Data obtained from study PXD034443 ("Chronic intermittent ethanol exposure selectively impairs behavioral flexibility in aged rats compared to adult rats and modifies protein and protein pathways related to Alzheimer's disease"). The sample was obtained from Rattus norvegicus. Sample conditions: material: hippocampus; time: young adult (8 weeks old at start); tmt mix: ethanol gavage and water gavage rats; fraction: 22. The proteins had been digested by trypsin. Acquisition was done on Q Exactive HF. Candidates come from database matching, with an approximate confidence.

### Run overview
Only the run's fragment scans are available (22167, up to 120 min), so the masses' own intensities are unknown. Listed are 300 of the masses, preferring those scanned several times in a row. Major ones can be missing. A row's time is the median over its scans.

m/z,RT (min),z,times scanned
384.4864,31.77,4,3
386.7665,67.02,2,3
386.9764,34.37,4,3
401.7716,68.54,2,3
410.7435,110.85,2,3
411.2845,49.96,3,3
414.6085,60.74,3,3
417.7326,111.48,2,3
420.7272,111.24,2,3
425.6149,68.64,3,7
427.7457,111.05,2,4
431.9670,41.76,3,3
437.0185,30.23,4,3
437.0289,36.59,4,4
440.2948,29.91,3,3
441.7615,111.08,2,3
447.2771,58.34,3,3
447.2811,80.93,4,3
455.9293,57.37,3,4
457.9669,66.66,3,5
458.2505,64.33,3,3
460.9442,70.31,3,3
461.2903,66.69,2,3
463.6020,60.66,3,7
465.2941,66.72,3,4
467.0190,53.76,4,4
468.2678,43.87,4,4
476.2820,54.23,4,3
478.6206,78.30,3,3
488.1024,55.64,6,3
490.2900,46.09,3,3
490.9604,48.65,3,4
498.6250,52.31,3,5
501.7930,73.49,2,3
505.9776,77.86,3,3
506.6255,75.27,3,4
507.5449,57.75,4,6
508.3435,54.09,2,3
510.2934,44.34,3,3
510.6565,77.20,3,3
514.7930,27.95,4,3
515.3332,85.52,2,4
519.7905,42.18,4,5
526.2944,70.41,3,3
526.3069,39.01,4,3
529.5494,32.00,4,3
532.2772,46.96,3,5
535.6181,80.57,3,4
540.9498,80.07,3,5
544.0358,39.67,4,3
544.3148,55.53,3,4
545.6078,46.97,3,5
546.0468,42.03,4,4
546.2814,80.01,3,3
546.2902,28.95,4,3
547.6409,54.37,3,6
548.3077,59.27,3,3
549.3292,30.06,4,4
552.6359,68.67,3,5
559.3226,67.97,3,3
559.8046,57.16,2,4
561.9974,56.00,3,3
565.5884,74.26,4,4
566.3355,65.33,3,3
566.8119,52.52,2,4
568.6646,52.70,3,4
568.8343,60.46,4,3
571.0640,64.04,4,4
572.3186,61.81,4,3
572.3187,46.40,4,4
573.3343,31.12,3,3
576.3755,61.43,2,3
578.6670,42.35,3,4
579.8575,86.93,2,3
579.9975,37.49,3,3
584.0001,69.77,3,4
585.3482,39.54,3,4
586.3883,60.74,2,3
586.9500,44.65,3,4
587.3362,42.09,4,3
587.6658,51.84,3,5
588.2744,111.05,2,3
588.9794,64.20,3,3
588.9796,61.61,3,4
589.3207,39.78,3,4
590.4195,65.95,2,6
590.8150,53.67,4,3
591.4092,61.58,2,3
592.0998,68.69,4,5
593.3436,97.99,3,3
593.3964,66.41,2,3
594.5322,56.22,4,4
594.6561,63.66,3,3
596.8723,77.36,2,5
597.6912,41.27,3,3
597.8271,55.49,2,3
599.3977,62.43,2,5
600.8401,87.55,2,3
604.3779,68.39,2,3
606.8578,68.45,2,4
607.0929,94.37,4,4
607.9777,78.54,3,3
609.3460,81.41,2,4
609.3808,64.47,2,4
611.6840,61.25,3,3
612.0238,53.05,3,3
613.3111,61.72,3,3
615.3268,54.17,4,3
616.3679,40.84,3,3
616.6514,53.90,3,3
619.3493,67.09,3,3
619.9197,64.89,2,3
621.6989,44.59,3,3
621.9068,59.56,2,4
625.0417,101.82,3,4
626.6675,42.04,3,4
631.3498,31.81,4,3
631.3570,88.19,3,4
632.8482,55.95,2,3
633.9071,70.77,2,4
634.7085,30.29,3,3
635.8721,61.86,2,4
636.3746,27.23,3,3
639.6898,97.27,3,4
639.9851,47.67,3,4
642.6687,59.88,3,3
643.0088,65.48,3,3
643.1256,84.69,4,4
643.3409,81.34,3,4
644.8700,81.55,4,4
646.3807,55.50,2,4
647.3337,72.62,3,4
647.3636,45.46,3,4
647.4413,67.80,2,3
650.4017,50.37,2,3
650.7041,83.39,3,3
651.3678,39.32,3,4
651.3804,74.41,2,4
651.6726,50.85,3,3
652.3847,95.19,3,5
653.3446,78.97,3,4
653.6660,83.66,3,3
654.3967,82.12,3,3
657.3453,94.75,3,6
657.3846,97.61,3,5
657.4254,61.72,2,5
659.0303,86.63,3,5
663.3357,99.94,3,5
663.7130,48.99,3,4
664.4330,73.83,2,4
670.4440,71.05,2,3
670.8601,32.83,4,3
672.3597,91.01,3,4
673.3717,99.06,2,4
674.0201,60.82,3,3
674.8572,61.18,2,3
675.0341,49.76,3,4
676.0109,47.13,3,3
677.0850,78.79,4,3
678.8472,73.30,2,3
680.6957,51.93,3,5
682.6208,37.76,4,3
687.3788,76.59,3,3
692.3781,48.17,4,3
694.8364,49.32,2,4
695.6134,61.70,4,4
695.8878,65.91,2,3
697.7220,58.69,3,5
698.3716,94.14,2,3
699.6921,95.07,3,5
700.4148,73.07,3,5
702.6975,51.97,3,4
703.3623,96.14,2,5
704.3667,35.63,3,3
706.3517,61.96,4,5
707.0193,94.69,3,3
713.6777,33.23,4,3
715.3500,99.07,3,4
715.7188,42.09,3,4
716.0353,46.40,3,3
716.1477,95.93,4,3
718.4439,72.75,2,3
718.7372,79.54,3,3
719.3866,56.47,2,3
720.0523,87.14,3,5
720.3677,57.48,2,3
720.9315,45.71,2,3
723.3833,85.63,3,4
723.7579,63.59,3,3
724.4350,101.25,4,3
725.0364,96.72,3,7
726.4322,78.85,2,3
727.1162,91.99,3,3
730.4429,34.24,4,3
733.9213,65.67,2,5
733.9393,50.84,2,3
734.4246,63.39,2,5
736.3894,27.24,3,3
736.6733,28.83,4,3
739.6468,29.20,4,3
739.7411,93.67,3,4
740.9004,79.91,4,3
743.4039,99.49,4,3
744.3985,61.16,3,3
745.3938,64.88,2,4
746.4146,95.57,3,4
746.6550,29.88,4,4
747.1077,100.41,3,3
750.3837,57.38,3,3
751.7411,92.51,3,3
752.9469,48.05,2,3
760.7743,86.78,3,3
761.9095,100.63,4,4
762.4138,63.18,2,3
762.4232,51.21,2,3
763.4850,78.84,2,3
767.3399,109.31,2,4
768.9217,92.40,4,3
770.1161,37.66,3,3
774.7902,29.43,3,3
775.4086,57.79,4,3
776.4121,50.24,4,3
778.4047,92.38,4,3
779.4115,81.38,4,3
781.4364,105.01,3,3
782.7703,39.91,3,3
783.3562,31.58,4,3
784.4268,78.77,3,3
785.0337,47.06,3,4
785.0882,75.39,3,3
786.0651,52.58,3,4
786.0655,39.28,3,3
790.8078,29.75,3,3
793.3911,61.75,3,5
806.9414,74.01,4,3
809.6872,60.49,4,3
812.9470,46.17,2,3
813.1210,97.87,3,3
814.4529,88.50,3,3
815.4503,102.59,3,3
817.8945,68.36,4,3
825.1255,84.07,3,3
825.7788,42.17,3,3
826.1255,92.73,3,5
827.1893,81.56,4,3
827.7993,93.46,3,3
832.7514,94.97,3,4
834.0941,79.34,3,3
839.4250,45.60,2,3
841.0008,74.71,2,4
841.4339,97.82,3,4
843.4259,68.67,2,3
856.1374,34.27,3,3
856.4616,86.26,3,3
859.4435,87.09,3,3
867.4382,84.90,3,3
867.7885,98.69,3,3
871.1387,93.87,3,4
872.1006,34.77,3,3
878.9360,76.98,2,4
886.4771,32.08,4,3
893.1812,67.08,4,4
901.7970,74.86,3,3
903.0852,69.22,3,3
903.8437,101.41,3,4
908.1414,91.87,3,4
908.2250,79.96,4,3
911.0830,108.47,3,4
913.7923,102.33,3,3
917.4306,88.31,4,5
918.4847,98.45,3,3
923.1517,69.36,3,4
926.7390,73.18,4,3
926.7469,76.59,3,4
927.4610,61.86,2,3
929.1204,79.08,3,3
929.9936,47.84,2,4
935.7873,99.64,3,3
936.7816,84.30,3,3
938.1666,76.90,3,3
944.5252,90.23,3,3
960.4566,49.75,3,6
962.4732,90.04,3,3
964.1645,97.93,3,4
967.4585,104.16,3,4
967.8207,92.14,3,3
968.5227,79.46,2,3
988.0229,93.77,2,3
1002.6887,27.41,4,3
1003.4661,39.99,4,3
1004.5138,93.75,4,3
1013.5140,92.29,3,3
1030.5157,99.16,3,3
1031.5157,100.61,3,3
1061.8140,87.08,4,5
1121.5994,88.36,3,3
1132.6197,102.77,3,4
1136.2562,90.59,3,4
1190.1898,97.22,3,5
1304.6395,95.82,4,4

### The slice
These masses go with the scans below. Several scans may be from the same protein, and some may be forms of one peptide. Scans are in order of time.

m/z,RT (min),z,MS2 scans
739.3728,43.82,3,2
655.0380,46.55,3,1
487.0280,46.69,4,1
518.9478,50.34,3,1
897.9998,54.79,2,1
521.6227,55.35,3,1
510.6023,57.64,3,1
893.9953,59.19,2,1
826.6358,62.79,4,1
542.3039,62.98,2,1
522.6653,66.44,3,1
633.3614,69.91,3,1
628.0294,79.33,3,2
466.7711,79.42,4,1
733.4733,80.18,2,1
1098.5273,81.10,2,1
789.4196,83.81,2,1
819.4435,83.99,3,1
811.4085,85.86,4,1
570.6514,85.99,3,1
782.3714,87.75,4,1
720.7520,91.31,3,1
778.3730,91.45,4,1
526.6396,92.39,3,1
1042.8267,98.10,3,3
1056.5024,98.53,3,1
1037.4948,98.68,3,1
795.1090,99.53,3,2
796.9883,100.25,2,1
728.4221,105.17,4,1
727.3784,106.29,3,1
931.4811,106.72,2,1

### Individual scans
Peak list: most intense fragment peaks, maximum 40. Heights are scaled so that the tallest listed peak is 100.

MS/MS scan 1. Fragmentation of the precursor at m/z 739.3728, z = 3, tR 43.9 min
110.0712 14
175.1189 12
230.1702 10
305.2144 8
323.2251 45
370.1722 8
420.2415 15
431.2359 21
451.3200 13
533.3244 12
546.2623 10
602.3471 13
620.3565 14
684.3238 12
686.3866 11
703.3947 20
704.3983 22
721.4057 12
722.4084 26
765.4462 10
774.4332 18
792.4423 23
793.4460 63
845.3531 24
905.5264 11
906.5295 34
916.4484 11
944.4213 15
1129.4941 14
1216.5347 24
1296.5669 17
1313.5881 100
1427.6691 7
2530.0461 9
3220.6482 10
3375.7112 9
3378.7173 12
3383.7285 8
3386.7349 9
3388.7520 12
Sequences that fit:
* (tmtpro)-DLSTALPSGQVC(cam)HDQQR (confidence 99%)
Protein: NCK interacting protein with SH3 domain (Nckipsd, D3ZWX4)
Peak assignments: 110.0712 imm(H); 175.1189 y1; 305.2144 tag ion; 370.1722 PSGQ internal; 420.2415 b1; 431.2359 y3; 533.3244 b2; 546.2623 y4; 602.3471 b3-18; 620.3565 b3; 703.3947 b4-18; 721.4057 b4; 774.4332 b5-18; 792.4423 b5; 905.5264 b6

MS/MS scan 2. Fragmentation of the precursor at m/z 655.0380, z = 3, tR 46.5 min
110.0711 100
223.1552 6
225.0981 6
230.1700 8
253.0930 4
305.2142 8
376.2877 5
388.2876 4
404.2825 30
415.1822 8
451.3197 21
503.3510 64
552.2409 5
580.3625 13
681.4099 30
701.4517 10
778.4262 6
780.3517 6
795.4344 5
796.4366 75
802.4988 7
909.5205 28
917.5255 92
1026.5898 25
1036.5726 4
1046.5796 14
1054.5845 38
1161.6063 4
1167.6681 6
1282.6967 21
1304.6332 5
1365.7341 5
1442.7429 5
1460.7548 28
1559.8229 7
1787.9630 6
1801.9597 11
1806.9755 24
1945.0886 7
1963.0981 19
Sequences that fit:
* (tmtpro)-VVPTTDHIDTEK(tmtpro) (confidence 99%)
Protein: TIP41-like protein (Tiprl, A2VCX1)
Peak assignments: 110.0711 imm(H); 225.0981 DH-28 internal; 253.0930 DH internal; 305.2142 tag ion; 376.2877 a1; 404.2825 b1; 415.1822 PTTD internal; 451.3197 y1; 503.3510 b2; 552.2409 PTTDH internal; 580.3625 y2; 681.4099 y3; 701.4517 b4; 778.4262 y4-18; 796.4366 y4; 802.4988 b5; 909.5205 y5; 917.5255 b6; 1026.5898 a7; 1036.5726 b7-18; 1046.5796 y6; 1054.5845 b7; 1161.6063 y7; 1167.6681 b8; 1282.6967 b9; 1365.7341 b10-18; 1442.7429 y10-18; 1460.7548 y10; 1559.8229 y11; 1963.0981 parent

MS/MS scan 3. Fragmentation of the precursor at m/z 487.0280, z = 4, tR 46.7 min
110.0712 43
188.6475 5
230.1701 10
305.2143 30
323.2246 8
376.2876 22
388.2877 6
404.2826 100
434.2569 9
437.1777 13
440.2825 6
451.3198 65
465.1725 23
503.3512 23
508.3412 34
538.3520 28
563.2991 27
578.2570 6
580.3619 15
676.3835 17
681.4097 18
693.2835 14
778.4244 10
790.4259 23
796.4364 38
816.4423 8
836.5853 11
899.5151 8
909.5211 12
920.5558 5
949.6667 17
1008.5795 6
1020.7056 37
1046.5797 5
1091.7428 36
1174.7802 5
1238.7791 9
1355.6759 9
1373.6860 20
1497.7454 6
Sequences that fit:
* (tmtpro)-VVPTT(-h2o)DHIDTEK(tmtpro) (confidence 35%)
* (tmtpro)-VVPT(-h2o)TDHIDTEK(tmtpro) (confidence 35%)
* (tmtpro)-VVPTTD(-h2o)HIDTEK(tmtpro) (confidence 15%)
The fragments leave the site open.
Protein: TIP41-like protein (Tiprl, A2VCX1)
Peak assignments, taking the likeliest candidate: 110.0712 imm(H); 305.2143 tag ion; 376.2876 a1; 404.2826 b1; 437.1777 TT(-h2o)DH internal; 451.3198 y1; 503.3512 b2; 580.3619 y2; 681.4097 y3; 778.4244 y4-18; 796.4364 y4; 899.5151 b6; 909.5211 y5; 1046.5797 y6

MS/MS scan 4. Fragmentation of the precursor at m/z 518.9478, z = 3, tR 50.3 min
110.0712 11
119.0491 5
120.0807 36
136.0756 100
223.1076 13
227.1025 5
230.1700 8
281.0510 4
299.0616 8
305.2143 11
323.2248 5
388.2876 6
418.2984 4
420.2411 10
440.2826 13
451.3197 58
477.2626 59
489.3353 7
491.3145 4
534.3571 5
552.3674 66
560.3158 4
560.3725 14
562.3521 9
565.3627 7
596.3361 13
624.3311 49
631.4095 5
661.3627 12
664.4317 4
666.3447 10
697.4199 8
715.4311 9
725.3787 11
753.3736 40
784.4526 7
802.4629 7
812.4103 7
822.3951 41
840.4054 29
Sequences that fit:
* (tmtpro)-GDFESYTK(tmtpro) (confidence 99%)
Protein: Calcium/calmodulin-dependent protein kinase type II subunit alpha (Camk2a, P11275)
Peak assignments: 120.0807 imm(F); 136.0756 imm(Y); 305.2143 tag ion; 451.3197 y1; 477.2626 b2; 534.3571 y2-18; 552.3674 y2; 596.3361 a3; 624.3311 b3; 697.4199 y3-18; 715.4311 y3; 725.3787 a4; 753.3736 b4; 784.4526 y4-18; 802.4629 y4; 812.4103 a5; 822.3951 b5-18; 840.4054 b5

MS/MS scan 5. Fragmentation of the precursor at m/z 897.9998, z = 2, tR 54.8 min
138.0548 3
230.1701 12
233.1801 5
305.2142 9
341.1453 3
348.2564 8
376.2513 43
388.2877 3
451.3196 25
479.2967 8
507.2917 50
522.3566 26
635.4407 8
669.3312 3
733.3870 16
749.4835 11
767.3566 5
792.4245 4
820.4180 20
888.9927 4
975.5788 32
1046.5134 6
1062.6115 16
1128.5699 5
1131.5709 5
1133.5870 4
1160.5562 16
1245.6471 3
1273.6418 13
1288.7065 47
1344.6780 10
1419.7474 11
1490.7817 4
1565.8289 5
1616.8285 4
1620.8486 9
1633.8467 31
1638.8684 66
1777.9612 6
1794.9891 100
Sequences that fit:
* (tmtpro)-AMPESPENIAK(tmtpro) (confidence 99%)
Protein: Vacuolar protein sorting 13 homolog C (Vps13c, A0A8I5ZYI1)
Peak assignments: 305.2142 tag ion; 341.1453 PEN internal; 348.2564 a1; 376.2513 b1; 451.3196 y1; 479.2967 a2; 507.2917 b2; 522.3566 y2; 635.4407 y3; 733.3870 b4; 749.4835 y4; 792.4245 a5; 820.4180 b5; 888.9927 parent-18(2+); 975.5788 y6; 1046.5134 b7; 1062.6115 y7; 1160.5562 b8; 1245.6471 a9; 1273.6418 b9; 1288.7065 y9; 1344.6780 b10; 1419.7474 y10; 1794.9891 parent

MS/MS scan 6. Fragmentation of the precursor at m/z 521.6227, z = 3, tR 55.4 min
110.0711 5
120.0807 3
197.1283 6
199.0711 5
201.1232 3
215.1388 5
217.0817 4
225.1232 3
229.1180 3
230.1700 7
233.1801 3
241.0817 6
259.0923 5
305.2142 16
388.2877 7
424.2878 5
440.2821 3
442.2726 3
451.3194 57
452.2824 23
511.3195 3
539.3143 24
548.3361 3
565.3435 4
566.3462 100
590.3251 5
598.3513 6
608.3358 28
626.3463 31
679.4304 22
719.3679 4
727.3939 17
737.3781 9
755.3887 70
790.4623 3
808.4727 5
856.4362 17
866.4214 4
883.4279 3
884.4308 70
Sequences that fit:
* (tmtpro)-FSSEELDK(tmtpro) (confidence 99%)
Protein: Alpha-2-macroglobulin receptor-associated protein (Lrpap1, Q99068)
Peak assignments: 120.0807 imm(F); 199.0711 SE-18 internal; 201.1232 LD-28 internal; 217.0817 SE internal; 229.1180 LD internal; 241.0817 EE-18 internal; 259.0923 EE internal; 305.2142 tag ion; 424.2878 a1; 451.3194 y1; 452.2824 b1; 511.3195 a2; 539.3143 b2; 548.3361 y2-18; 566.3462 y2; 598.3513 a3; 608.3358 b3-18; 626.3463 b3; 679.4304 y3; 727.3939 a4; 737.3781 b4-18; 755.3887 b4; 790.4623 y4-18; 808.4727 y4; 856.4362 a5; 866.4214 b5-18; 884.4308 b5

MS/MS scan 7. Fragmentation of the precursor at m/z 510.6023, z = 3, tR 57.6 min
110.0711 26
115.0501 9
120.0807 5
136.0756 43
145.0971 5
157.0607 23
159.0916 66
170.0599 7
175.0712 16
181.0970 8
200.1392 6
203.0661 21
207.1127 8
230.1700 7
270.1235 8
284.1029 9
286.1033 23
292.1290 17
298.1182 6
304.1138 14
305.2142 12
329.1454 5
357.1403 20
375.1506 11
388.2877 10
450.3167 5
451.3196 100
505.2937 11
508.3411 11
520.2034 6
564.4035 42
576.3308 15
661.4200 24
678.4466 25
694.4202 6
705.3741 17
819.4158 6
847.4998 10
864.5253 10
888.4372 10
Sequences that fit:
* SDTAYQWNLK(tmtpro) (confidence 99%)
Protein: Oligodendrocyte-myelin glycoprotein (Omg, F7EYB9)
Peak assignments: 136.0756 imm(Y); 159.0916 imm(W); 175.0712 a2; 203.0661 b2; 286.1033 b3-18; 292.1290 YQ internal; 304.1138 b3; 305.2142 tag ion; 357.1403 b4-18; 375.1506 b4; 451.3196 y1; 520.2034 b5-18; 564.4035 y2; 661.4200 y3-17; 678.4466 y3; 847.4998 y4-17; 864.5253 y4

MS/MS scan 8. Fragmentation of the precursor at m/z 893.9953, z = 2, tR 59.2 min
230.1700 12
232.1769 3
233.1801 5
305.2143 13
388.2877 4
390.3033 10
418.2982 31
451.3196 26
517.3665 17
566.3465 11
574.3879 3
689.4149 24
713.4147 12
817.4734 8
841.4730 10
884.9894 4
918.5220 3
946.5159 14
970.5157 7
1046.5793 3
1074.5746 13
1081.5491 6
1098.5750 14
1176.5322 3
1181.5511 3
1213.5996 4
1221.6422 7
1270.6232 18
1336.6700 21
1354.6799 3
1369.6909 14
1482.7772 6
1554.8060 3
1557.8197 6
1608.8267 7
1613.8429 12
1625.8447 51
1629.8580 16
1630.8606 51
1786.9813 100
Sequences that fit:
* (tmtpro)-LVGDQEQFDK(tmtpro) (confidence 99%)
Protein: Aminopeptidase B (Rnpep, O09175)
Peak assignments: 305.2143 tag ion; 390.3033 a1; 418.2982 b1; 451.3196 y1; 517.3665 b2; 566.3465 y2; 574.3879 b3; 689.4149 b4; 713.4147 y3; 817.4734 b5; 841.4730 y4; 884.9894 parent-18(2+); 918.5220 a6; 946.5159 b6; 970.5157 y5; 1046.5793 a7; 1074.5746 b7; 1081.5491 y6-17; 1098.5750 y6; 1213.5996 y7; 1221.6422 b8; 1270.6232 y8; 1336.6700 b9; 1369.6909 y9; 1786.9813 parent

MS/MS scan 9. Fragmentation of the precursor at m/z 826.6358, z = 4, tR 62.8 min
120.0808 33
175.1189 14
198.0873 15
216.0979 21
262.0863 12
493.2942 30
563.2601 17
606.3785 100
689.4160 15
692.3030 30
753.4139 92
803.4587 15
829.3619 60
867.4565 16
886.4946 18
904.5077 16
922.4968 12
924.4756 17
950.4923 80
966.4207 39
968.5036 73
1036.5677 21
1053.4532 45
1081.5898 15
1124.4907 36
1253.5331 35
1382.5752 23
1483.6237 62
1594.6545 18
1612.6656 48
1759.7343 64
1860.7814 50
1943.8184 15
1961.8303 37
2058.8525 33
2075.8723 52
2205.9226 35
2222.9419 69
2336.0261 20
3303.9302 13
Sequences that fit:
* (tmtpro)-STLM(ox)NTLFNTTFETEEASHHEEC(cam)VR (confidence 99%)
Protein: Septin (Septin8, A0A0G2K7G7)
Peak assignments: 120.0808 imm(F); 175.1189 y1; 198.0873 NT-18 internal; 216.0979 NT internal; 262.0863 M(ox)N internal; 493.2942 b2; 563.2601 y4; 606.3785 b3; 689.4160 b4-64; 692.3030 y5; 753.4139 b4; 803.4587 b5-64; 829.3619 y6; 867.4565 b5; 904.5077 b6-64; 950.4923 b6-18; 966.4207 y7; 968.5036 b6; 1053.4532 y8; 1081.5898 b7; 1124.4907 y9; 1253.5331 y10; 1382.5752 y11; 1483.6237 y12; 1594.6545 y13-18; 1612.6656 y13; 1759.7343 y14; 1860.7814 y15; 1943.8184 y16-18; 1961.8303 y16; 2058.8525 y17-17; 2075.8723 y17; 2205.9226 y18-17; 2222.9419 y18; 2336.0261 y19

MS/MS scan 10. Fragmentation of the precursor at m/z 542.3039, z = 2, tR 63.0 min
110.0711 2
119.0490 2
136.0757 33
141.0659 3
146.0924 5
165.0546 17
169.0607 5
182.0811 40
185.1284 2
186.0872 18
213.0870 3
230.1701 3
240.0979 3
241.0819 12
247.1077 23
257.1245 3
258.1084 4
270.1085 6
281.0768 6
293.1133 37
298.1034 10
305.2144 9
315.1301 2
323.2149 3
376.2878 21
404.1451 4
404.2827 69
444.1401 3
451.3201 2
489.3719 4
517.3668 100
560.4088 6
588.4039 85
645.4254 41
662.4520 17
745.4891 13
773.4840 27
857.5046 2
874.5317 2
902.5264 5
Sequences that fit:
* (tmtpro)-VLAGQEY (confidence 99%)
Protein: Calcium/calmodulin-dependent protein kinase type II subunit alpha (Camk2a, P11275)
Peak assignments: 136.0757 imm(Y); 182.0811 y1; 185.1284 LA internal; 186.0872 GQ internal; 240.0979 QE-18 internal; 257.1245 AGQ internal; 258.1084 QE internal; 293.1133 y2-18; 305.2144 tag ion; 315.1301 GQE internal; 376.2878 a1; 404.2827 b1; 489.3719 a2; 517.3668 b2; 560.4088 a3; 588.4039 b3; 645.4254 b4; 745.4891 a5; 773.4840 b5; 874.5317 a6; 902.5264 b6

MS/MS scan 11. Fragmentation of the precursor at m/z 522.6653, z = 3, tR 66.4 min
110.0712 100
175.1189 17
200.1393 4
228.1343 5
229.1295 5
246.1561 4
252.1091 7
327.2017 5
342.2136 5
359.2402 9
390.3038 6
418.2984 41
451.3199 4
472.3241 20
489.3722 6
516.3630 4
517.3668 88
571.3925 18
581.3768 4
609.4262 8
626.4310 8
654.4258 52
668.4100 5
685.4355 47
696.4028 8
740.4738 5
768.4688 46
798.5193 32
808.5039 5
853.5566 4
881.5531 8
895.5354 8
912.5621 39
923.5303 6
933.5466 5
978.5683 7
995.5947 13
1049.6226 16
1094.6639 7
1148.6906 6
Sequences that fit:
* (tmtpro)-LVHNLNVILAR (confidence 99%)
Protein: Alpha-2-macroglobulin receptor-associated protein (Lrpap1, Q99068)
Peak assignments: 110.0712 imm(H); 175.1189 y1; 200.1393 NL-28 internal; 228.1343 NL internal; 229.1295 y2-17; 246.1561 y2; 252.1091 HN internal; 327.2017 LNV internal; 342.2136 y3-17; 359.2402 y3; 390.3038 a1; 418.2984 b1; 472.3241 y4; 489.3722 a2; 517.3668 b2; 571.3925 y5; 626.4310 a3; 654.4258 b3; 668.4100 y6-17; 685.4355 y6; 740.4738 a4; 768.4688 b4; 798.5193 y7; 853.5566 a5; 881.5531 b5; 895.5354 y8-17; 912.5621 y8; 978.5683 b6-17; 995.5947 b6; 1049.6226 y9; 1094.6639 b7; 1148.6906 y10

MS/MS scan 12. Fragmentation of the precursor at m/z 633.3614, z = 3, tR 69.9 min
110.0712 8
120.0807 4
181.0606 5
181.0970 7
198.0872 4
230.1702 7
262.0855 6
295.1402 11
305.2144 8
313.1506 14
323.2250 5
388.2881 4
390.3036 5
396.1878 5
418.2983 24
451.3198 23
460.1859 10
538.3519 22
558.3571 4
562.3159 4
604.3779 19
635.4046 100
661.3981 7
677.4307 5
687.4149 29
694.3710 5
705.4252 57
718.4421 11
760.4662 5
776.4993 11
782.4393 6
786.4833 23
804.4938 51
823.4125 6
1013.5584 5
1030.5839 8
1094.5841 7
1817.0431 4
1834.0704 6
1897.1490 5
Sequences that fit:
* (tmtpro)-LWTVPTNM(ox)PSK(tmtpro) (confidence 99%)
Protein: Oligodendrocyte-myelin glycoprotein (Omg, F7EYB9)
Peak assignments: 262.0855 NM(ox) internal; 295.1402 PTN-18 internal; 305.2144 tag ion; 313.1506 PTN internal; 390.3036 a1; 418.2983 b1; 451.3198 y1; 460.1859 PTNM(ox) internal; 538.3519 y2; 604.3779 b2; 635.4046 y3; 677.4307 a3; 687.4149 b3-18; 705.4252 b3; 718.4421 y4-64; 776.4993 a4; 782.4393 y4; 786.4833 b4-18; 804.4938 b4; 1030.5839 y7-64; 1094.5841 y7

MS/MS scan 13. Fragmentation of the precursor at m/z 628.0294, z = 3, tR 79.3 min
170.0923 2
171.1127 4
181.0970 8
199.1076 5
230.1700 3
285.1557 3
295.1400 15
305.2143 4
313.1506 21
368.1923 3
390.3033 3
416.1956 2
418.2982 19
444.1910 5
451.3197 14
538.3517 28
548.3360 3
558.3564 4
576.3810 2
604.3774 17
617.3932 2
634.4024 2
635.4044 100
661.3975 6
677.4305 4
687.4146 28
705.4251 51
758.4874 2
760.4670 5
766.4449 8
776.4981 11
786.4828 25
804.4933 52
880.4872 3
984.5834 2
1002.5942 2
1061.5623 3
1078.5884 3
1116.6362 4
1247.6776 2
Compared with scan 12, the neutral mass is about 16.00 Da lighter. The peaks in common include scan 12's b1, b2, b3, b4, y1, y2 and y3. Shifted by that mass: that scan's y4 to 766.4449, y7 to 1078.5884.
Sequences that fit:
* (tmtpro)-LWTVPTNMPSK(tmtpro) (confidence 99%)
Protein: Oligodendrocyte-myelin glycoprotein (Omg, F7EYB9)
Peak assignments: 171.1127 PT-28 internal; 181.0970 PT-18 internal; 199.1076 PT internal; 295.1400 PTN-18 internal; 305.2143 tag ion; 313.1506 PTN internal; 390.3033 a1; 418.2982 b1; 444.1910 PTNM internal; 451.3197 y1; 538.3517 y2; 576.3810 a2; 604.3774 b2; 617.3932 y3-18; 635.4044 y3; 677.4305 a3; 687.4146 b3-18; 705.4251 b3; 766.4449 y4; 776.4981 a4; 786.4828 b4-18; 804.4933 b4; 880.4872 y5; 984.5834 b6-18; 1002.5942 b6; 1061.5623 y7-17; 1078.5884 y7; 1116.6362 b7; 1247.6776 b8

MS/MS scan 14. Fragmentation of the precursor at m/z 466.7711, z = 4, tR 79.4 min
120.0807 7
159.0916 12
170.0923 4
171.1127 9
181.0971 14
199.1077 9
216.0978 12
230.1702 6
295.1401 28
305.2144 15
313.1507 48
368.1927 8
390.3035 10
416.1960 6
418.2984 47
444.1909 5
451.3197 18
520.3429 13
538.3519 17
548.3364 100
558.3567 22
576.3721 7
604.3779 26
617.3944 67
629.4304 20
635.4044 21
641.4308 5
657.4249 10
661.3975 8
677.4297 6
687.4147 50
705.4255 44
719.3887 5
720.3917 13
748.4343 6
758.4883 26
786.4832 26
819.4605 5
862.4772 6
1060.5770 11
Sequences that fit: no peptide assigned

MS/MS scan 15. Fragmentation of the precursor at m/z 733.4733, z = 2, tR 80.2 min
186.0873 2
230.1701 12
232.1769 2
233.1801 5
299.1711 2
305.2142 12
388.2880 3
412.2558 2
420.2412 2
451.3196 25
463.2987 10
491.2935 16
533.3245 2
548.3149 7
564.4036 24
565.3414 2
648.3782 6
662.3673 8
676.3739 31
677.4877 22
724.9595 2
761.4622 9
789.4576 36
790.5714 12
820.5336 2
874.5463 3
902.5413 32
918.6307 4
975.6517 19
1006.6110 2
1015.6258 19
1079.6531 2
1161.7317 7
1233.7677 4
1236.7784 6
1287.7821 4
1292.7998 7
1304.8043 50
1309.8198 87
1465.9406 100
Sequences that fit:
* (tmtpro)-WGQIILK(tmtpro) (confidence 99%)
Protein: Aminopeptidase B (Rnpep, O09175)
Peak assignments: 186.0873 GQ internal; 299.1711 GQI internal; 305.2142 tag ion; 412.2558 GQII internal; 451.3196 y1; 463.2987 a1; 491.2935 b1; 548.3149 b2; 564.4036 y2; 648.3782 a3; 676.3739 b3; 677.4877 y3; 724.9595 parent-17(2+); 761.4622 a4; 789.4576 b4; 790.5714 y4; 874.5463 a5; 902.5413 b5; 918.6307 y5; 975.6517 y6; 1015.6258 b6; 1465.9406 parent

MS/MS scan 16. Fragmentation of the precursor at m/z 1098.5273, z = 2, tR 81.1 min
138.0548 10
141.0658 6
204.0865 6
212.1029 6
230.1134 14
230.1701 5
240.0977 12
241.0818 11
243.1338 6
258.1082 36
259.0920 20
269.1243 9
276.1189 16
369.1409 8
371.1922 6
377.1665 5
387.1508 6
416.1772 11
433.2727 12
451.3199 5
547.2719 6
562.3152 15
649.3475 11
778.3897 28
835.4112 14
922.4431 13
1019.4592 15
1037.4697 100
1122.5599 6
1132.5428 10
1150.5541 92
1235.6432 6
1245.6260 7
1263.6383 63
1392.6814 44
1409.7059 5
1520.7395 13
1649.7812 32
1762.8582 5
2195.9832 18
Sequences that fit:
* (tmtpro)-QESEGSDLLEQELGTQE (confidence 99%)
Protein: Vacuolar protein sorting 13 homolog C (Vps13c, A0A8I5ZYI1)
Peak assignments: 212.1029 TQ-18 internal; 230.1134 TQ internal; 243.1338 LE internal; 258.1082 y2-18; 259.0920 y2-17; 276.1189 y2; 369.1409 EQE-18 internal; 371.1922 LEQ internal; 377.1665 y3; 387.1508 EQE internal; 416.1772 y4-18; 433.2727 b1; 547.2719 y5; 562.3152 b2; 649.3475 b3; 778.3897 b4; 835.4112 b5; 922.4431 b6; 1019.4592 b7-18; 1037.4697 b7; 1122.5599 a8; 1132.5428 b8-18; 1150.5541 b8; 1235.6432 a9; 1245.6260 b9-18; 1263.6383 b9; 1392.6814 b10; 1520.7395 b11; 1649.7812 b12; 1762.8582 b13

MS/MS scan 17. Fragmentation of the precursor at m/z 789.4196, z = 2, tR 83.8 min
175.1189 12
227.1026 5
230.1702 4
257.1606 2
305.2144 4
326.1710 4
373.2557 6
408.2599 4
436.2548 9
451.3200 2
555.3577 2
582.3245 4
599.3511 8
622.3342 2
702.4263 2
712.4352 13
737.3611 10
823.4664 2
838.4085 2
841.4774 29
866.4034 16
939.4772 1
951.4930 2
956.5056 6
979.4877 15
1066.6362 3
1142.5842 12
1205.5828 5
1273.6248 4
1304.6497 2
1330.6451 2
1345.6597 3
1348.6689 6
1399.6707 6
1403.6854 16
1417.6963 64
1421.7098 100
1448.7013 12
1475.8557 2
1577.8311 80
Sequences that fit:
* (tmtpro)-MWDELPEVVR (confidence 99%)
Protein: D-beta-hydroxybutyrate dehydrogenase, mitochondrial (Bdh1, P29147)
Peak assignments: 175.1189 y1; 257.1606 y2-17; 305.2144 tag ion; 326.1710 PEV internal; 373.2557 y3; 408.2599 a1; 436.2548 b1; 582.3245 y5-17; 599.3511 y5; 622.3342 b2; 712.4352 y6; 737.3611 b3; 823.4664 y7-18; 838.4085 a4; 841.4774 y7; 866.4034 b4; 939.4772 y8-17; 951.4930 a5; 956.5056 y8; 979.4877 b5; 1142.5842 y9; 1205.5828 b7; 1304.6497 b8; 1577.8311 parent

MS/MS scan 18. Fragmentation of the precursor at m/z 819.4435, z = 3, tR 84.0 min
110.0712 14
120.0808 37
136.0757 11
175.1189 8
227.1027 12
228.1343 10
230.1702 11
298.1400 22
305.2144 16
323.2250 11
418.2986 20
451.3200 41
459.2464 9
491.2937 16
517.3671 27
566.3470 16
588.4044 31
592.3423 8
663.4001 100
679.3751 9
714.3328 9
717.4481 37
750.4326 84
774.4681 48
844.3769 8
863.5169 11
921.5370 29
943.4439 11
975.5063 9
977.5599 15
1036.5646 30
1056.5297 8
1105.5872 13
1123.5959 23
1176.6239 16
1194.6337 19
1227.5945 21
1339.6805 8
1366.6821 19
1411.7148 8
Sequences that fit:
* (tmtpro)-LVAEGFDSAN(deam)GINISPDK(tmtpro) (confidence 90%)
Protein: Serum paraoxonase/arylesterase 2 (Pon2, Q6AXM8)
Peak assignments: 120.0808 imm(F); 228.1343 IN internal; 305.2144 tag ion; 418.2986 b1; 451.3200 y1; 517.3671 b2; 566.3470 y2; 588.4044 b3; 663.4001 y3; 717.4481 b4; 750.4326 y4; 774.4681 b5; 863.5169 y5; 921.5370 b6; 977.5599 y6; 1036.5646 b7; 1105.5872 b8-18; 1123.5959 b8; 1176.6239 b9-18; 1194.6337 b9; 1366.6821 b11

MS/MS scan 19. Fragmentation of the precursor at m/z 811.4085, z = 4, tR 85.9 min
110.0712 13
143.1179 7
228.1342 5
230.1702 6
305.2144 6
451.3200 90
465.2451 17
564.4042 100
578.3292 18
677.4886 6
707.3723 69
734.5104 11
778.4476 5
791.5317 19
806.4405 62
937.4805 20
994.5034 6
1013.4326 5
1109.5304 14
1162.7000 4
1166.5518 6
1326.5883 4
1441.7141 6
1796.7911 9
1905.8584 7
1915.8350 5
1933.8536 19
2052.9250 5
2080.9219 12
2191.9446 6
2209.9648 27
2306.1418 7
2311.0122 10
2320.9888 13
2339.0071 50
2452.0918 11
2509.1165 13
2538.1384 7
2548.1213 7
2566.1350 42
Sequences that fit:
* (tmtpro)-C(cam)IEVMGDGC(cam)LNNEHFEELGGILK(tmtpro) (confidence 99%)
Protein: Importin 5 (Ipo5, A0ABK0LAL4)
Peak assignments: 110.0712 imm(H); 228.1342 LN internal; 305.2144 tag ion; 451.3200 y1; 465.2451 b1; 564.4042 y2; 578.3292 b2; 677.4886 y3; 707.3723 b3; 734.5104 y4; 778.4476 a4; 791.5317 y5; 806.4405 b4; 937.4805 b5; 994.5034 b6; 1109.5304 b7; 1162.7000 y8; 1166.5518 b8; 1326.5883 b9; 1796.7911 b13; 1905.8584 a14; 1915.8350 b14-18; 1933.8536 b14; 2052.9250 a15; 2080.9219 b15; 2191.9446 b16-18; 2209.9648 b16; 2306.1418 y18; 2311.0122 a17; 2320.9888 b17-18; 2339.0071 b17; 2452.0918 b18; 2509.1165 b19; 2538.1384 a20; 2548.1213 b20-18; 2566.1350 b20

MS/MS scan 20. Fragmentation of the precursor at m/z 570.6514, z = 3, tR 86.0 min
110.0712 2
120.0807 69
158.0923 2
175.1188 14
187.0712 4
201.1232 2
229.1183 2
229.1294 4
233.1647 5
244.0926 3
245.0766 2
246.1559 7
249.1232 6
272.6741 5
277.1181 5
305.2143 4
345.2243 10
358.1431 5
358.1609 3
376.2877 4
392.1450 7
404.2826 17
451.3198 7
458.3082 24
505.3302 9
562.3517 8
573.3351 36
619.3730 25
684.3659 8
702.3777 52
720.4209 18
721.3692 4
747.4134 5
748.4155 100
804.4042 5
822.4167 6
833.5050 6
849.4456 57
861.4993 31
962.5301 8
Sequences that fit:
* (tmtpro)-VTGGELFEDIVAR (confidence 99%)
Protein: Calcium/calmodulin-dependent protein kinase type II subunit alpha (Camk2a, P11275) (or a close relative)
Peak assignments: 120.0807 imm(F); 158.0923 y1-17; 175.1188 y1; 187.0712 GE internal; 201.1232 DI-28 internal; 229.1183 DI internal; 229.1294 y2-17; 244.0926 GGE internal; 245.0766 ED internal; 246.1559 y2; 249.1232 FE-28 internal; 277.1181 FE internal; 305.2143 tag ion; 345.2243 y3; 358.1609 EDI internal; 376.2877 a1; 392.1450 FED internal; 404.2826 b1; 458.3082 y4; 505.3302 b2; 562.3517 b3; 573.3351 y5; 619.3730 b4; 684.3659 y6-18; 702.3777 y6; 720.4209 a5; 748.4155 b5; 833.5050 a6; 849.4456 y7; 861.4993 b6; 962.5301 y8

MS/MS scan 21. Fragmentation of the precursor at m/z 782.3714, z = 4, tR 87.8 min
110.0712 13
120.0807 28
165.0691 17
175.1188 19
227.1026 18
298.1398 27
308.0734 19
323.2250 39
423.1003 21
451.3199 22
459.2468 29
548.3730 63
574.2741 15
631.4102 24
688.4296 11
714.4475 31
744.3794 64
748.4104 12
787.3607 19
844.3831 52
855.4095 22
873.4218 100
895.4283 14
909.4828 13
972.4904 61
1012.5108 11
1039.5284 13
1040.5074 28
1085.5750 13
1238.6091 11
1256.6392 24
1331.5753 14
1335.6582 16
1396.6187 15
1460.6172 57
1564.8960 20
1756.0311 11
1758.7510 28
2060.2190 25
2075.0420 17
Sequences that fit:
* (tmtpro)-M(ox)C(cam)DPGMTAFEPEALGNLVEGLDFHR (confidence 60%)
* (tmtpro)-MC(cam)DPGM(ox)TAFEPEALGNLVEGLDFHR (confidence 30%)
The fragments leave the site open.
Protein: Calcium/calmodulin-dependent protein kinase type II subunit alpha (Camk2a, P11275)
Peak assignments, taking the likeliest candidate: 110.0712 imm(H); 120.0807 imm(F); 175.1188 y1; 227.1026 EP internal; 298.1398 PEA internal; 459.2468 y3; 574.2741 y4; 744.3794 y6; 855.4095 y7-18; 873.4218 y7; 972.4904 y8; 1085.5750 y9; 1256.6392 y11; 1331.5753 b9; 1396.6187 b10-64; 1460.6172 b10

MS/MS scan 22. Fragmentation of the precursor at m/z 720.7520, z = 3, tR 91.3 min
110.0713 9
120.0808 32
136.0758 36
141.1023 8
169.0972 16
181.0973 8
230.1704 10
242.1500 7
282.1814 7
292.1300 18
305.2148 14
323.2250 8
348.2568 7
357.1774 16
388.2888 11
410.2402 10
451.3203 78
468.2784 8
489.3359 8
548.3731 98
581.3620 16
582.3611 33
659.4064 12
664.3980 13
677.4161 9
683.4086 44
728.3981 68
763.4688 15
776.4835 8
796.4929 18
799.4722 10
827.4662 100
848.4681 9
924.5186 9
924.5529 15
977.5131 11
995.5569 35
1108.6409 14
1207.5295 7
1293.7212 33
Sequences that fit:
* (tmtpro)-YLM(ox)VPALQGALTMK(tmtpro) (confidence 99%)
Protein: Immunoglobulin-binding protein 1 (Igbp1, O08836)
Peak assignments: 136.0758 imm(Y); 141.1023 PA-28 internal; 169.0972 PA internal; 242.1500 LQ internal; 282.1814 PAL internal; 305.2148 tag ion; 410.2402 PALQ internal; 451.3203 y1; 468.2784 b1; 581.3620 b2; 582.3611 y2; 664.3980 b3-64; 683.4086 y3; 728.3981 b3; 763.4688 b4-64; 796.4929 y4; 799.4722 a4; 827.4662 b4; 924.5186 b5; 924.5529 y6; 995.5569 b6; 1108.6409 b7; 1293.7212 b9

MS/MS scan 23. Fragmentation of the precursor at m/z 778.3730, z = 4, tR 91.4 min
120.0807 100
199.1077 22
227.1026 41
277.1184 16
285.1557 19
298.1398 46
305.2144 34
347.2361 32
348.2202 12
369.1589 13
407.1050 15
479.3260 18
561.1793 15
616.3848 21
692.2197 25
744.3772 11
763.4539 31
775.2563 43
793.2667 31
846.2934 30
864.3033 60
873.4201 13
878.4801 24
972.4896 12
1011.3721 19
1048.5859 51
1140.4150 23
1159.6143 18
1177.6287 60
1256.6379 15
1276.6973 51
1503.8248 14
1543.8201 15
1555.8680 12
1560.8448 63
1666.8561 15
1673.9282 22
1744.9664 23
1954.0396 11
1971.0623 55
Sequences that fit:
* (tmtpro)-MC(cam)DPGMTAFEPEALGNLVEGLDFHR (confidence 60%)
* none of these (confidence 40%)
Protein: Calcium/calmodulin-dependent protein kinase type II subunit alpha (Camk2a, P11275), if the peptide is right
Peak assignments: 120.0807 imm(F); 305.2144 tag ion; 744.3772 y6; 873.4201 y7; 972.4896 y8; 1256.6379 y11; 1666.8561 y15

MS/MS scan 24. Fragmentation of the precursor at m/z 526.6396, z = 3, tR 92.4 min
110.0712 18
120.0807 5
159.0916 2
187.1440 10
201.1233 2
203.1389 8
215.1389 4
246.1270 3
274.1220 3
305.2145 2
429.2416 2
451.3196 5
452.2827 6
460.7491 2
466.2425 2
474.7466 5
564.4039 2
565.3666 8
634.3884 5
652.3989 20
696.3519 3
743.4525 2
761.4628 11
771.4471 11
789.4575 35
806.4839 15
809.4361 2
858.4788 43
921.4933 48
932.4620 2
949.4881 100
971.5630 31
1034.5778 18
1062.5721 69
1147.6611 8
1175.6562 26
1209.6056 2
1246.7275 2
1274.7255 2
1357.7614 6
Sequences that fit:
* (tmtpro)-FLSHC(cam)LLVTLA (confidence 99%)
Protein: Hemoglobin subunit alpha-1/2 (Hba1, P01946) (or a close relative)
Peak assignments: 110.0712 imm(H); 120.0807 imm(F); 187.1440 TL-28 internal; 201.1233 LS internal; 203.1389 y2; 215.1389 TL internal; 246.1270 C(cam)L-28 internal; 274.1220 C(cam)L internal; 305.2145 tag ion; 452.2827 b1; 466.2425 b5-18(2+); 565.3666 b2; 634.3884 b3-18; 652.3989 b3; 761.4628 a4; 771.4471 b4-18; 789.4575 b4; 921.4933 a5; 949.4881 b5; 1034.5778 a6; 1062.5721 b6; 1147.6611 a7; 1175.6562 b7; 1246.7275 a8; 1274.7255 b8; 1357.7614 b9-18

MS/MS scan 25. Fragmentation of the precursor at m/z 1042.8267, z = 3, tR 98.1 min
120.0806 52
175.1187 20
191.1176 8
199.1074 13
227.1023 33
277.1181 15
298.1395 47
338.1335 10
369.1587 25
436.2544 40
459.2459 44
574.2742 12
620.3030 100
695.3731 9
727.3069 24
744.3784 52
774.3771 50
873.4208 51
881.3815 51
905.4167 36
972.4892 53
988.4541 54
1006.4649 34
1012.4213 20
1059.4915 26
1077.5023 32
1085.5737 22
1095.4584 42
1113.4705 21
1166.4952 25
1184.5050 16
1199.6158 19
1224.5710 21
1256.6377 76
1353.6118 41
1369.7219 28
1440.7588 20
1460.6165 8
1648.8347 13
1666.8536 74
Sequences that fit:
* (tmtpro)-M(ox)C(cam)DPGMTAFEPEALGNLVEGLDFHR (confidence 98%)
Protein: Calcium/calmodulin-dependent protein kinase type II subunit alpha (Camk2a, P11275)
Peak assignments: 120.0806 imm(F); 175.1187 y1; 199.1074 EP-28 internal; 227.1023 EP internal; 277.1181 FE internal; 298.1395 PEA internal; 459.2459 y3; 574.2742 y4; 620.3030 y11-17(2+); 727.3069 b3; 744.3784 y6; 873.4208 y7; 881.3815 b5; 972.4892 y8; 1012.4213 b6; 1085.5737 y9; 1095.4584 b7-18; 1113.4705 b7; 1166.4952 b8-18; 1184.5050 b8; 1199.6158 y10; 1256.6377 y11; 1369.7219 y12; 1440.7588 y13; 1460.6165 b10; 1648.8347 y15-18; 1666.8536 y15

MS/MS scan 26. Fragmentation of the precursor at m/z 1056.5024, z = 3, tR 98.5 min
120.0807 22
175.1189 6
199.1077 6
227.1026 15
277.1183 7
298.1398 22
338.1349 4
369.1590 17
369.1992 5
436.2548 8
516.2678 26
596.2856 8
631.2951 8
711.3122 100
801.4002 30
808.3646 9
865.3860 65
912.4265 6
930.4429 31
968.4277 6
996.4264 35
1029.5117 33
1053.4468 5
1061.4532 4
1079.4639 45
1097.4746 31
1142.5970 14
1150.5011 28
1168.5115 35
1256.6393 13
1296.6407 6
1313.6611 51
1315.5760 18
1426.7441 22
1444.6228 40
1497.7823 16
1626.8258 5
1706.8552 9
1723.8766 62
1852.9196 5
Sequences that fit:
* (tmtpro)-MC(cam)DPGMTAFEPEALGNLVEGLDFH(cam)R (confidence 90%)
Protein: Calcium/calmodulin-dependent protein kinase type II subunit alpha (Camk2a, P11275)
Peak assignments: 120.0807 imm(F); 175.1189 y1; 199.1077 EP-28 internal; 227.1026 EP internal; 277.1183 FE internal; 298.1398 PEA internal; 369.1992 y2; 436.2548 b1; 516.2678 y3; 596.2856 b2; 631.2951 y4; 711.3122 b3; 801.4002 y6; 808.3646 b4; 865.3860 b5; 912.4265 y7-18; 930.4429 y7; 968.4277 a6; 996.4264 b6; 1029.5117 y8; 1079.4639 b7-18; 1097.4746 b7; 1142.5970 y9; 1150.5011 b8-18; 1168.5115 b8; 1256.6393 y10; 1296.6407 y11-17; 1313.6611 y11; 1315.5760 b9; 1426.7441 y12; 1444.6228 b10; 1497.7823 y13; 1626.8258 y14; 1706.8552 y15-17; 1723.8766 y15; 1852.9196 y16

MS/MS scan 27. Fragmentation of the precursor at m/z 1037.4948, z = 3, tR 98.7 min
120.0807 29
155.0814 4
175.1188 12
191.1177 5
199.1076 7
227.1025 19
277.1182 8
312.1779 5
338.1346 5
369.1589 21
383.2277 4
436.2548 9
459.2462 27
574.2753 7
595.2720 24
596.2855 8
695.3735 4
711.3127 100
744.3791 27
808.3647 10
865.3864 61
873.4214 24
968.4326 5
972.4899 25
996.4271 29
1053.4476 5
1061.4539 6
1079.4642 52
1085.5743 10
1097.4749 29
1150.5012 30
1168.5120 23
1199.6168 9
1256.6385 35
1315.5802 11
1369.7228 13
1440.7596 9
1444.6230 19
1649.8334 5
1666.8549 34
Relative to scan 26, this peptide measures about 57.02 Da lighter. Shared peaks include scan 26's b4, b5, b6, b7, b8, b9, b10 and y1. Shifted by that mass: scan 26's y2 to 312.1779, y3 to 459.2462, y4 to 574.2753, y6 to 744.3791, y7 to 873.4214.
Sequences that fit:
* (tmtpro)-MC(cam)DPGMTAFEPEALGNLVEGLDFHR (confidence 99%)
Protein: Calcium/calmodulin-dependent protein kinase type II subunit alpha (Camk2a, P11275)
Peak assignments: 120.0807 imm(F); 155.0814 PG internal; 175.1188 y1; 199.1076 EP-28 internal; 227.1025 EP internal; 277.1182 FE internal; 312.1779 y2; 436.2548 b1; 459.2462 y3; 574.2753 y4; 596.2855 b2; 711.3127 b3; 744.3791 y6; 808.3647 b4; 865.3864 b5; 873.4214 y7; 968.4326 a6; 972.4899 y8; 996.4271 b6; 1079.4642 b7-18; 1085.5743 y9; 1097.4749 b7; 1150.5012 b8-18; 1168.5120 b8; 1199.6168 y10; 1256.6385 y11; 1315.5802 b9; 1369.7228 y12; 1440.7596 y13; 1444.6230 b10; 1649.8334 y15-17; 1666.8549 y15

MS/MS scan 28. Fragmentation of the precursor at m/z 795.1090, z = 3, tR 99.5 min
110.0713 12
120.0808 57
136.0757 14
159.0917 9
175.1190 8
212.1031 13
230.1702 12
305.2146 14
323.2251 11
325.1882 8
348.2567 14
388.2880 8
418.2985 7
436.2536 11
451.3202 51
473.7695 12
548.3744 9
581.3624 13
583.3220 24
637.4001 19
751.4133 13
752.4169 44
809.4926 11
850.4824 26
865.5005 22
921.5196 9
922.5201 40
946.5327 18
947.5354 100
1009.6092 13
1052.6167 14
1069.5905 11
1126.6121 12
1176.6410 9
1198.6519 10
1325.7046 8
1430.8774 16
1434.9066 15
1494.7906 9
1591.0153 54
Sequences that fit:
* (tmtpro)-MFPALGFGAQLPPDWK(tmtpro) (confidence 99%)
Protein: Copine-2 (Cpne2, F1M1L9)
Peak assignments: 120.0808 imm(F); 159.0917 imm(W); 305.2146 tag ion; 436.2536 b1; 451.3202 y1; 473.7695 y5(2+); 583.3220 b2; 637.4001 y2; 751.4133 b4; 921.5196 b6; 946.5327 y5

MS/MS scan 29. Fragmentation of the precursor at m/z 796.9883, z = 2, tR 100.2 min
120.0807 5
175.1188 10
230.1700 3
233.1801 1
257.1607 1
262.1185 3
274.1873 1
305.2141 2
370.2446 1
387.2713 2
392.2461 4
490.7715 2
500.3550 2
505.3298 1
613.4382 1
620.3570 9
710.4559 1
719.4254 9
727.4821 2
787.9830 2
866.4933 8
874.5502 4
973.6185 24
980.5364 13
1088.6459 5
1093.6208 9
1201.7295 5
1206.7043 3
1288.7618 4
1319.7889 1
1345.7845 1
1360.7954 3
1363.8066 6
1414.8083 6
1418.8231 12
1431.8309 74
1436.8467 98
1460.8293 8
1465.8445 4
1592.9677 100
Sequences that fit:
* (tmtpro)-SLDVFNIILVR (confidence 99%)
Protein: Vacuolar protein sorting 13 homolog C (Vps13c, A0A8I5ZYI1)
Peak assignments: 120.0807 imm(F); 175.1188 y1; 257.1607 y2-17; 274.1873 y2; 305.2141 tag ion; 370.2446 y3-17; 387.2713 y3; 392.2461 b1; 500.3550 y4; 505.3298 b2; 613.4382 y5; 620.3570 b3; 710.4559 y6-17; 719.4254 b4; 727.4821 y6; 787.9830 parent-18(2+); 866.4933 b5; 874.5502 y7; 973.6185 y8; 980.5364 b6; 1088.6459 y9; 1093.6208 b7; 1201.7295 y10; 1206.7043 b8; 1319.7889 b9; 1592.9677 parent

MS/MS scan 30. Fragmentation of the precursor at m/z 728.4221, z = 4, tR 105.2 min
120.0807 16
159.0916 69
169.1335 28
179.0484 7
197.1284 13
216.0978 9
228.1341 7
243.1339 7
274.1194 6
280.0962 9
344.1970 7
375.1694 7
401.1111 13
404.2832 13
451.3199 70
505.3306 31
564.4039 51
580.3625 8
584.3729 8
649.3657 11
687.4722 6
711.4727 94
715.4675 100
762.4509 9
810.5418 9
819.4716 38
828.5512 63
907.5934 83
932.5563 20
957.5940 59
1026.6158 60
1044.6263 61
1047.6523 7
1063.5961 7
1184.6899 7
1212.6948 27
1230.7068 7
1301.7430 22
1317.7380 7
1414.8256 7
Sequences that fit:
* (tmtpro)-VTPLLESWALSQVAGM(ox)PVFLK(tmtpro) (confidence 99%)
Protein: Serine dehydratase-like (Sdsl, A0A6N3IN21)
Peak assignments: 120.0807 imm(F); 159.0916 imm(W); 169.1335 PV-28 internal; 197.1284 PV internal; 216.0978 SQ internal; 228.1341 QV internal; 243.1339 LE internal; 274.1194 SW internal; 344.1970 PVF internal; 375.1694 VAGM(ox) internal; 404.2832 b1; 451.3199 y1; 505.3306 b2; 564.4039 y2; 584.3729 b3-18; 687.4722 a4; 711.4727 y3; 715.4675 b4; 810.5418 y4; 828.5512 b5; 907.5934 y5; 957.5940 b6; 1026.6158 b7-18; 1044.6263 b7; 1047.6523 y7-64; 1212.6948 b8-18; 1230.7068 b8; 1301.7430 b9; 1414.8256 b10

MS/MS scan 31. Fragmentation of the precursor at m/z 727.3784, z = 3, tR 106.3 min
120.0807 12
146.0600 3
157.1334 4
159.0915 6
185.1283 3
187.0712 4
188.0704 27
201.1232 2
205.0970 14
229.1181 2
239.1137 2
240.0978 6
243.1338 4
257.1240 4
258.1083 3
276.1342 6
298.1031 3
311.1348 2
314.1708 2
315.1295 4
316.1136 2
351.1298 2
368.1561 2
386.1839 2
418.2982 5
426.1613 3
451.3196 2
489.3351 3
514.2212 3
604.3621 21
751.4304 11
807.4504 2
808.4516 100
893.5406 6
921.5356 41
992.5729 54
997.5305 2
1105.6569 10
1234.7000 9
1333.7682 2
Sequences that fit:
* (tmtpro)-LADFGLAIEVEGEQQAW (confidence 99%)
Protein: Calcium/calmodulin-dependent protein kinase type II subunit alpha (Camk2a, P11275)
Peak assignments: 120.0807 imm(F); 157.1334 LA-28 internal; 159.0915 imm(W); 185.1283 LA internal; 187.0712 AD internal; 201.1232 EV-28 internal; 205.0970 y1; 229.1181 EV internal; 240.0978 EQ-18 internal; 243.1338 IE internal; 257.1240 QQ internal; 258.1083 EQ internal; 276.1342 y2; 298.1031 EGE-18 internal; 314.1708 AIE internal; 315.1295 GEQ internal; 316.1136 EGE internal; 386.1839 y3-18; 418.2982 b1; 489.3351 b2; 604.3621 b3; 751.4304 b4; 808.4516 b5; 893.5406 a6; 921.5356 b6; 992.5729 b7; 1105.6569 b8; 1234.7000 b9; 1333.7682 b10

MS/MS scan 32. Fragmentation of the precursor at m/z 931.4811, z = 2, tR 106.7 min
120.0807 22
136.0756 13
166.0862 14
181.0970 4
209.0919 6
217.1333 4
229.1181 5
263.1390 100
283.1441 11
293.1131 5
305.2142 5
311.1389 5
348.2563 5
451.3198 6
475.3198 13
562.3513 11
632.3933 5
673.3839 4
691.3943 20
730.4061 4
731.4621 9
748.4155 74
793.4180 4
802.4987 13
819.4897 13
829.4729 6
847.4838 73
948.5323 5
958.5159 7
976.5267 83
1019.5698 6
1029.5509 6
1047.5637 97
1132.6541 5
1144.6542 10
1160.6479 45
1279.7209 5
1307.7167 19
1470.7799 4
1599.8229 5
Sequences that fit:
* (tmtpro)-GLSEGVEALFYEPF (confidence 99%)
Protein: Vacuolar protein sorting 13 homolog C (Vps13c, A0A8I5ZYI1)
Peak assignments: 120.0807 imm(F); 136.0756 imm(Y); 166.0862 y1; 229.1181 VE internal; 263.1390 y2; 283.1441 FY-28 internal; 293.1131 YE internal; 305.2142 tag ion; 311.1389 FY internal; 475.3198 b2; 562.3513 b3; 673.3839 b4-18; 691.3943 b4; 730.4061 b5-18; 748.4155 b5; 819.4897 a6; 829.4729 b6-18; 847.4838 b6; 948.5323 a7; 958.5159 b7-18; 976.5267 b7; 1019.5698 a8; 1029.5509 b8-18; 1047.5637 b8; 1132.6541 a9; 1160.6479 b9; 1279.7209 a10; 1307.7167 b10; 1470.7799 b11; 1599.8229 b12

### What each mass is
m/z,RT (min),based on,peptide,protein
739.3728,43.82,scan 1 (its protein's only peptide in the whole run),(tmtpro)-DLSTALPSGQVC(cam)HDQQR,Nckipsd (rests on one peptide)
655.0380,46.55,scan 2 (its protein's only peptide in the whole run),(tmtpro)-VVPTTDHIDTEK(tmtpro),Tiprl (rests on one peptide)
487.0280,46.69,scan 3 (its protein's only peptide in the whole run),(tmtpro)-VVPTT(-h2o)DHIDTEK(tmtpro) (site uncertain),Tiprl (rests on one peptide)
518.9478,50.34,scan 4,(tmtpro)-GDFESYTK(tmtpro),Camk2a
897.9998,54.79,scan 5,(tmtpro)-AMPESPENIAK(tmtpro),Vps13c
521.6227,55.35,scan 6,(tmtpro)-FSSEELDK(tmtpro),Lrpap1
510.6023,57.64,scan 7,SDTAYQWNLK(tmtpro),Omg
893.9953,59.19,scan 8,(tmtpro)-LVGDQEQFDK(tmtpro),Rnpep
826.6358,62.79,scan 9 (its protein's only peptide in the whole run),(tmtpro)-STLM(ox)NTLFNTTFETEEASHHEEC(cam)VR,Septin8 (rests on one peptide)
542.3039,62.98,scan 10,(tmtpro)-VLAGQEY,Camk2a
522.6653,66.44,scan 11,(tmtpro)-LVHNLNVILAR,Lrpap1
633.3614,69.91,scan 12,(tmtpro)-LWTVPTNM(ox)PSK(tmtpro),Omg
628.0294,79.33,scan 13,(tmtpro)-LWTVPTNMPSK(tmtpro),Omg
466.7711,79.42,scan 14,unknown,-
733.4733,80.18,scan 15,(tmtpro)-WGQIILK(tmtpro),Rnpep
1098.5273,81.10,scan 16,(tmtpro)-QESEGSDLLEQELGTQE,Vps13c
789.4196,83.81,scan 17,(tmtpro)-MWDELPEVVR,Bdh1
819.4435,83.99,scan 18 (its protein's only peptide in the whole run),(tmtpro)-LVAEGFDSAN(deam)GINISPDK(tmtpro),Pon2 (rests on one peptide)
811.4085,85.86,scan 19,(tmtpro)-C(cam)IEVMGDGC(cam)LNNEHFEELGGILK(tmtpro),Ipo5
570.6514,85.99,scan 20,(tmtpro)-VTGGELFEDIVAR,Camk2a (or a close relative)
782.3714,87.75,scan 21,(tmtpro)-M(ox)C(cam)DPGMTAFEPEALGNLVEGLDFHR (site uncertain),Camk2a
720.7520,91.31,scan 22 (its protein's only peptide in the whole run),(tmtpro)-YLM(ox)VPALQGALTMK(tmtpro),Igbp1 (rests on one peptide)
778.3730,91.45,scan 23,(tmtpro)-MC(cam)DPGMTAFEPEALGNLVEGLDFHR (uncertain),"Camk2a, if the peptide is right"
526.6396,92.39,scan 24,(tmtpro)-FLSHC(cam)LLVTLA,Hba1 (or a close relative)
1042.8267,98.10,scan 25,(tmtpro)-M(ox)C(cam)DPGMTAFEPEALGNLVEGLDFHR,Camk2a
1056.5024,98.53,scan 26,(tmtpro)-MC(cam)DPGMTAFEPEALGNLVEGLDFH(cam)R,Camk2a
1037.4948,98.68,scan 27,(tmtpro)-MC(cam)DPGMTAFEPEALGNLVEGLDFHR,Camk2a
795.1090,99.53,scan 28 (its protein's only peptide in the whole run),(tmtpro)-MFPALGFGAQLPPDWK(tmtpro),Cpne2 (rests on one peptide)
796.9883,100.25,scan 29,(tmtpro)-SLDVFNIILVR,Vps13c
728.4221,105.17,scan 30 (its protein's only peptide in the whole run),(tmtpro)-VTPLLESWALSQVAGM(ox)PVFLK(tmtpro),Sdsl (rests on one peptide)
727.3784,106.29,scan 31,(tmtpro)-LADFGLAIEVEGEQQAW,Camk2a
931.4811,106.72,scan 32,(tmtpro)-GLSEGVEALFYEPF,Vps13c

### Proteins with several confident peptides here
- Scans 4, 10, 20, 21, 25, 26, 27 and 31: 5 peptides of Calcium/calmodulin-dependent protein kinase type II subunit alpha (Camk2a, P11275). These scans cover residues 33-39, 92-104, 154-170 and 364-396 of its 478 residues. 1 of the peptides could also come from a close relative. Scan 23 may belong here too.
- Scans 5, 16, 29 and 32: 4 peptides of Vacuolar protein sorting 13 homolog C (Vps13c, A0A8I5ZYI1). These scans cover residues 434-444, 2061-2071, 3426-3439 and 3606-3622 of its 3622 residues.
- Scans 6 and 11: 2 peptides of Alpha-2-macroglobulin receptor-associated protein (Lrpap1, Q99068). These scans cover residues 114-124 and 167-174 of its 360 residues.
- Scans 7, 12 and 13: 2 peptides of Oligodendrocyte-myelin glycoprotein (Omg, F7EYB9). These scans cover residues 120-129 and 161-171 of its 443 residues.
- Scans 8 and 15: 2 peptides of Aminopeptidase B (Rnpep, O09175). These scans cover residues 427-436 and 575-581 of its 650 residues.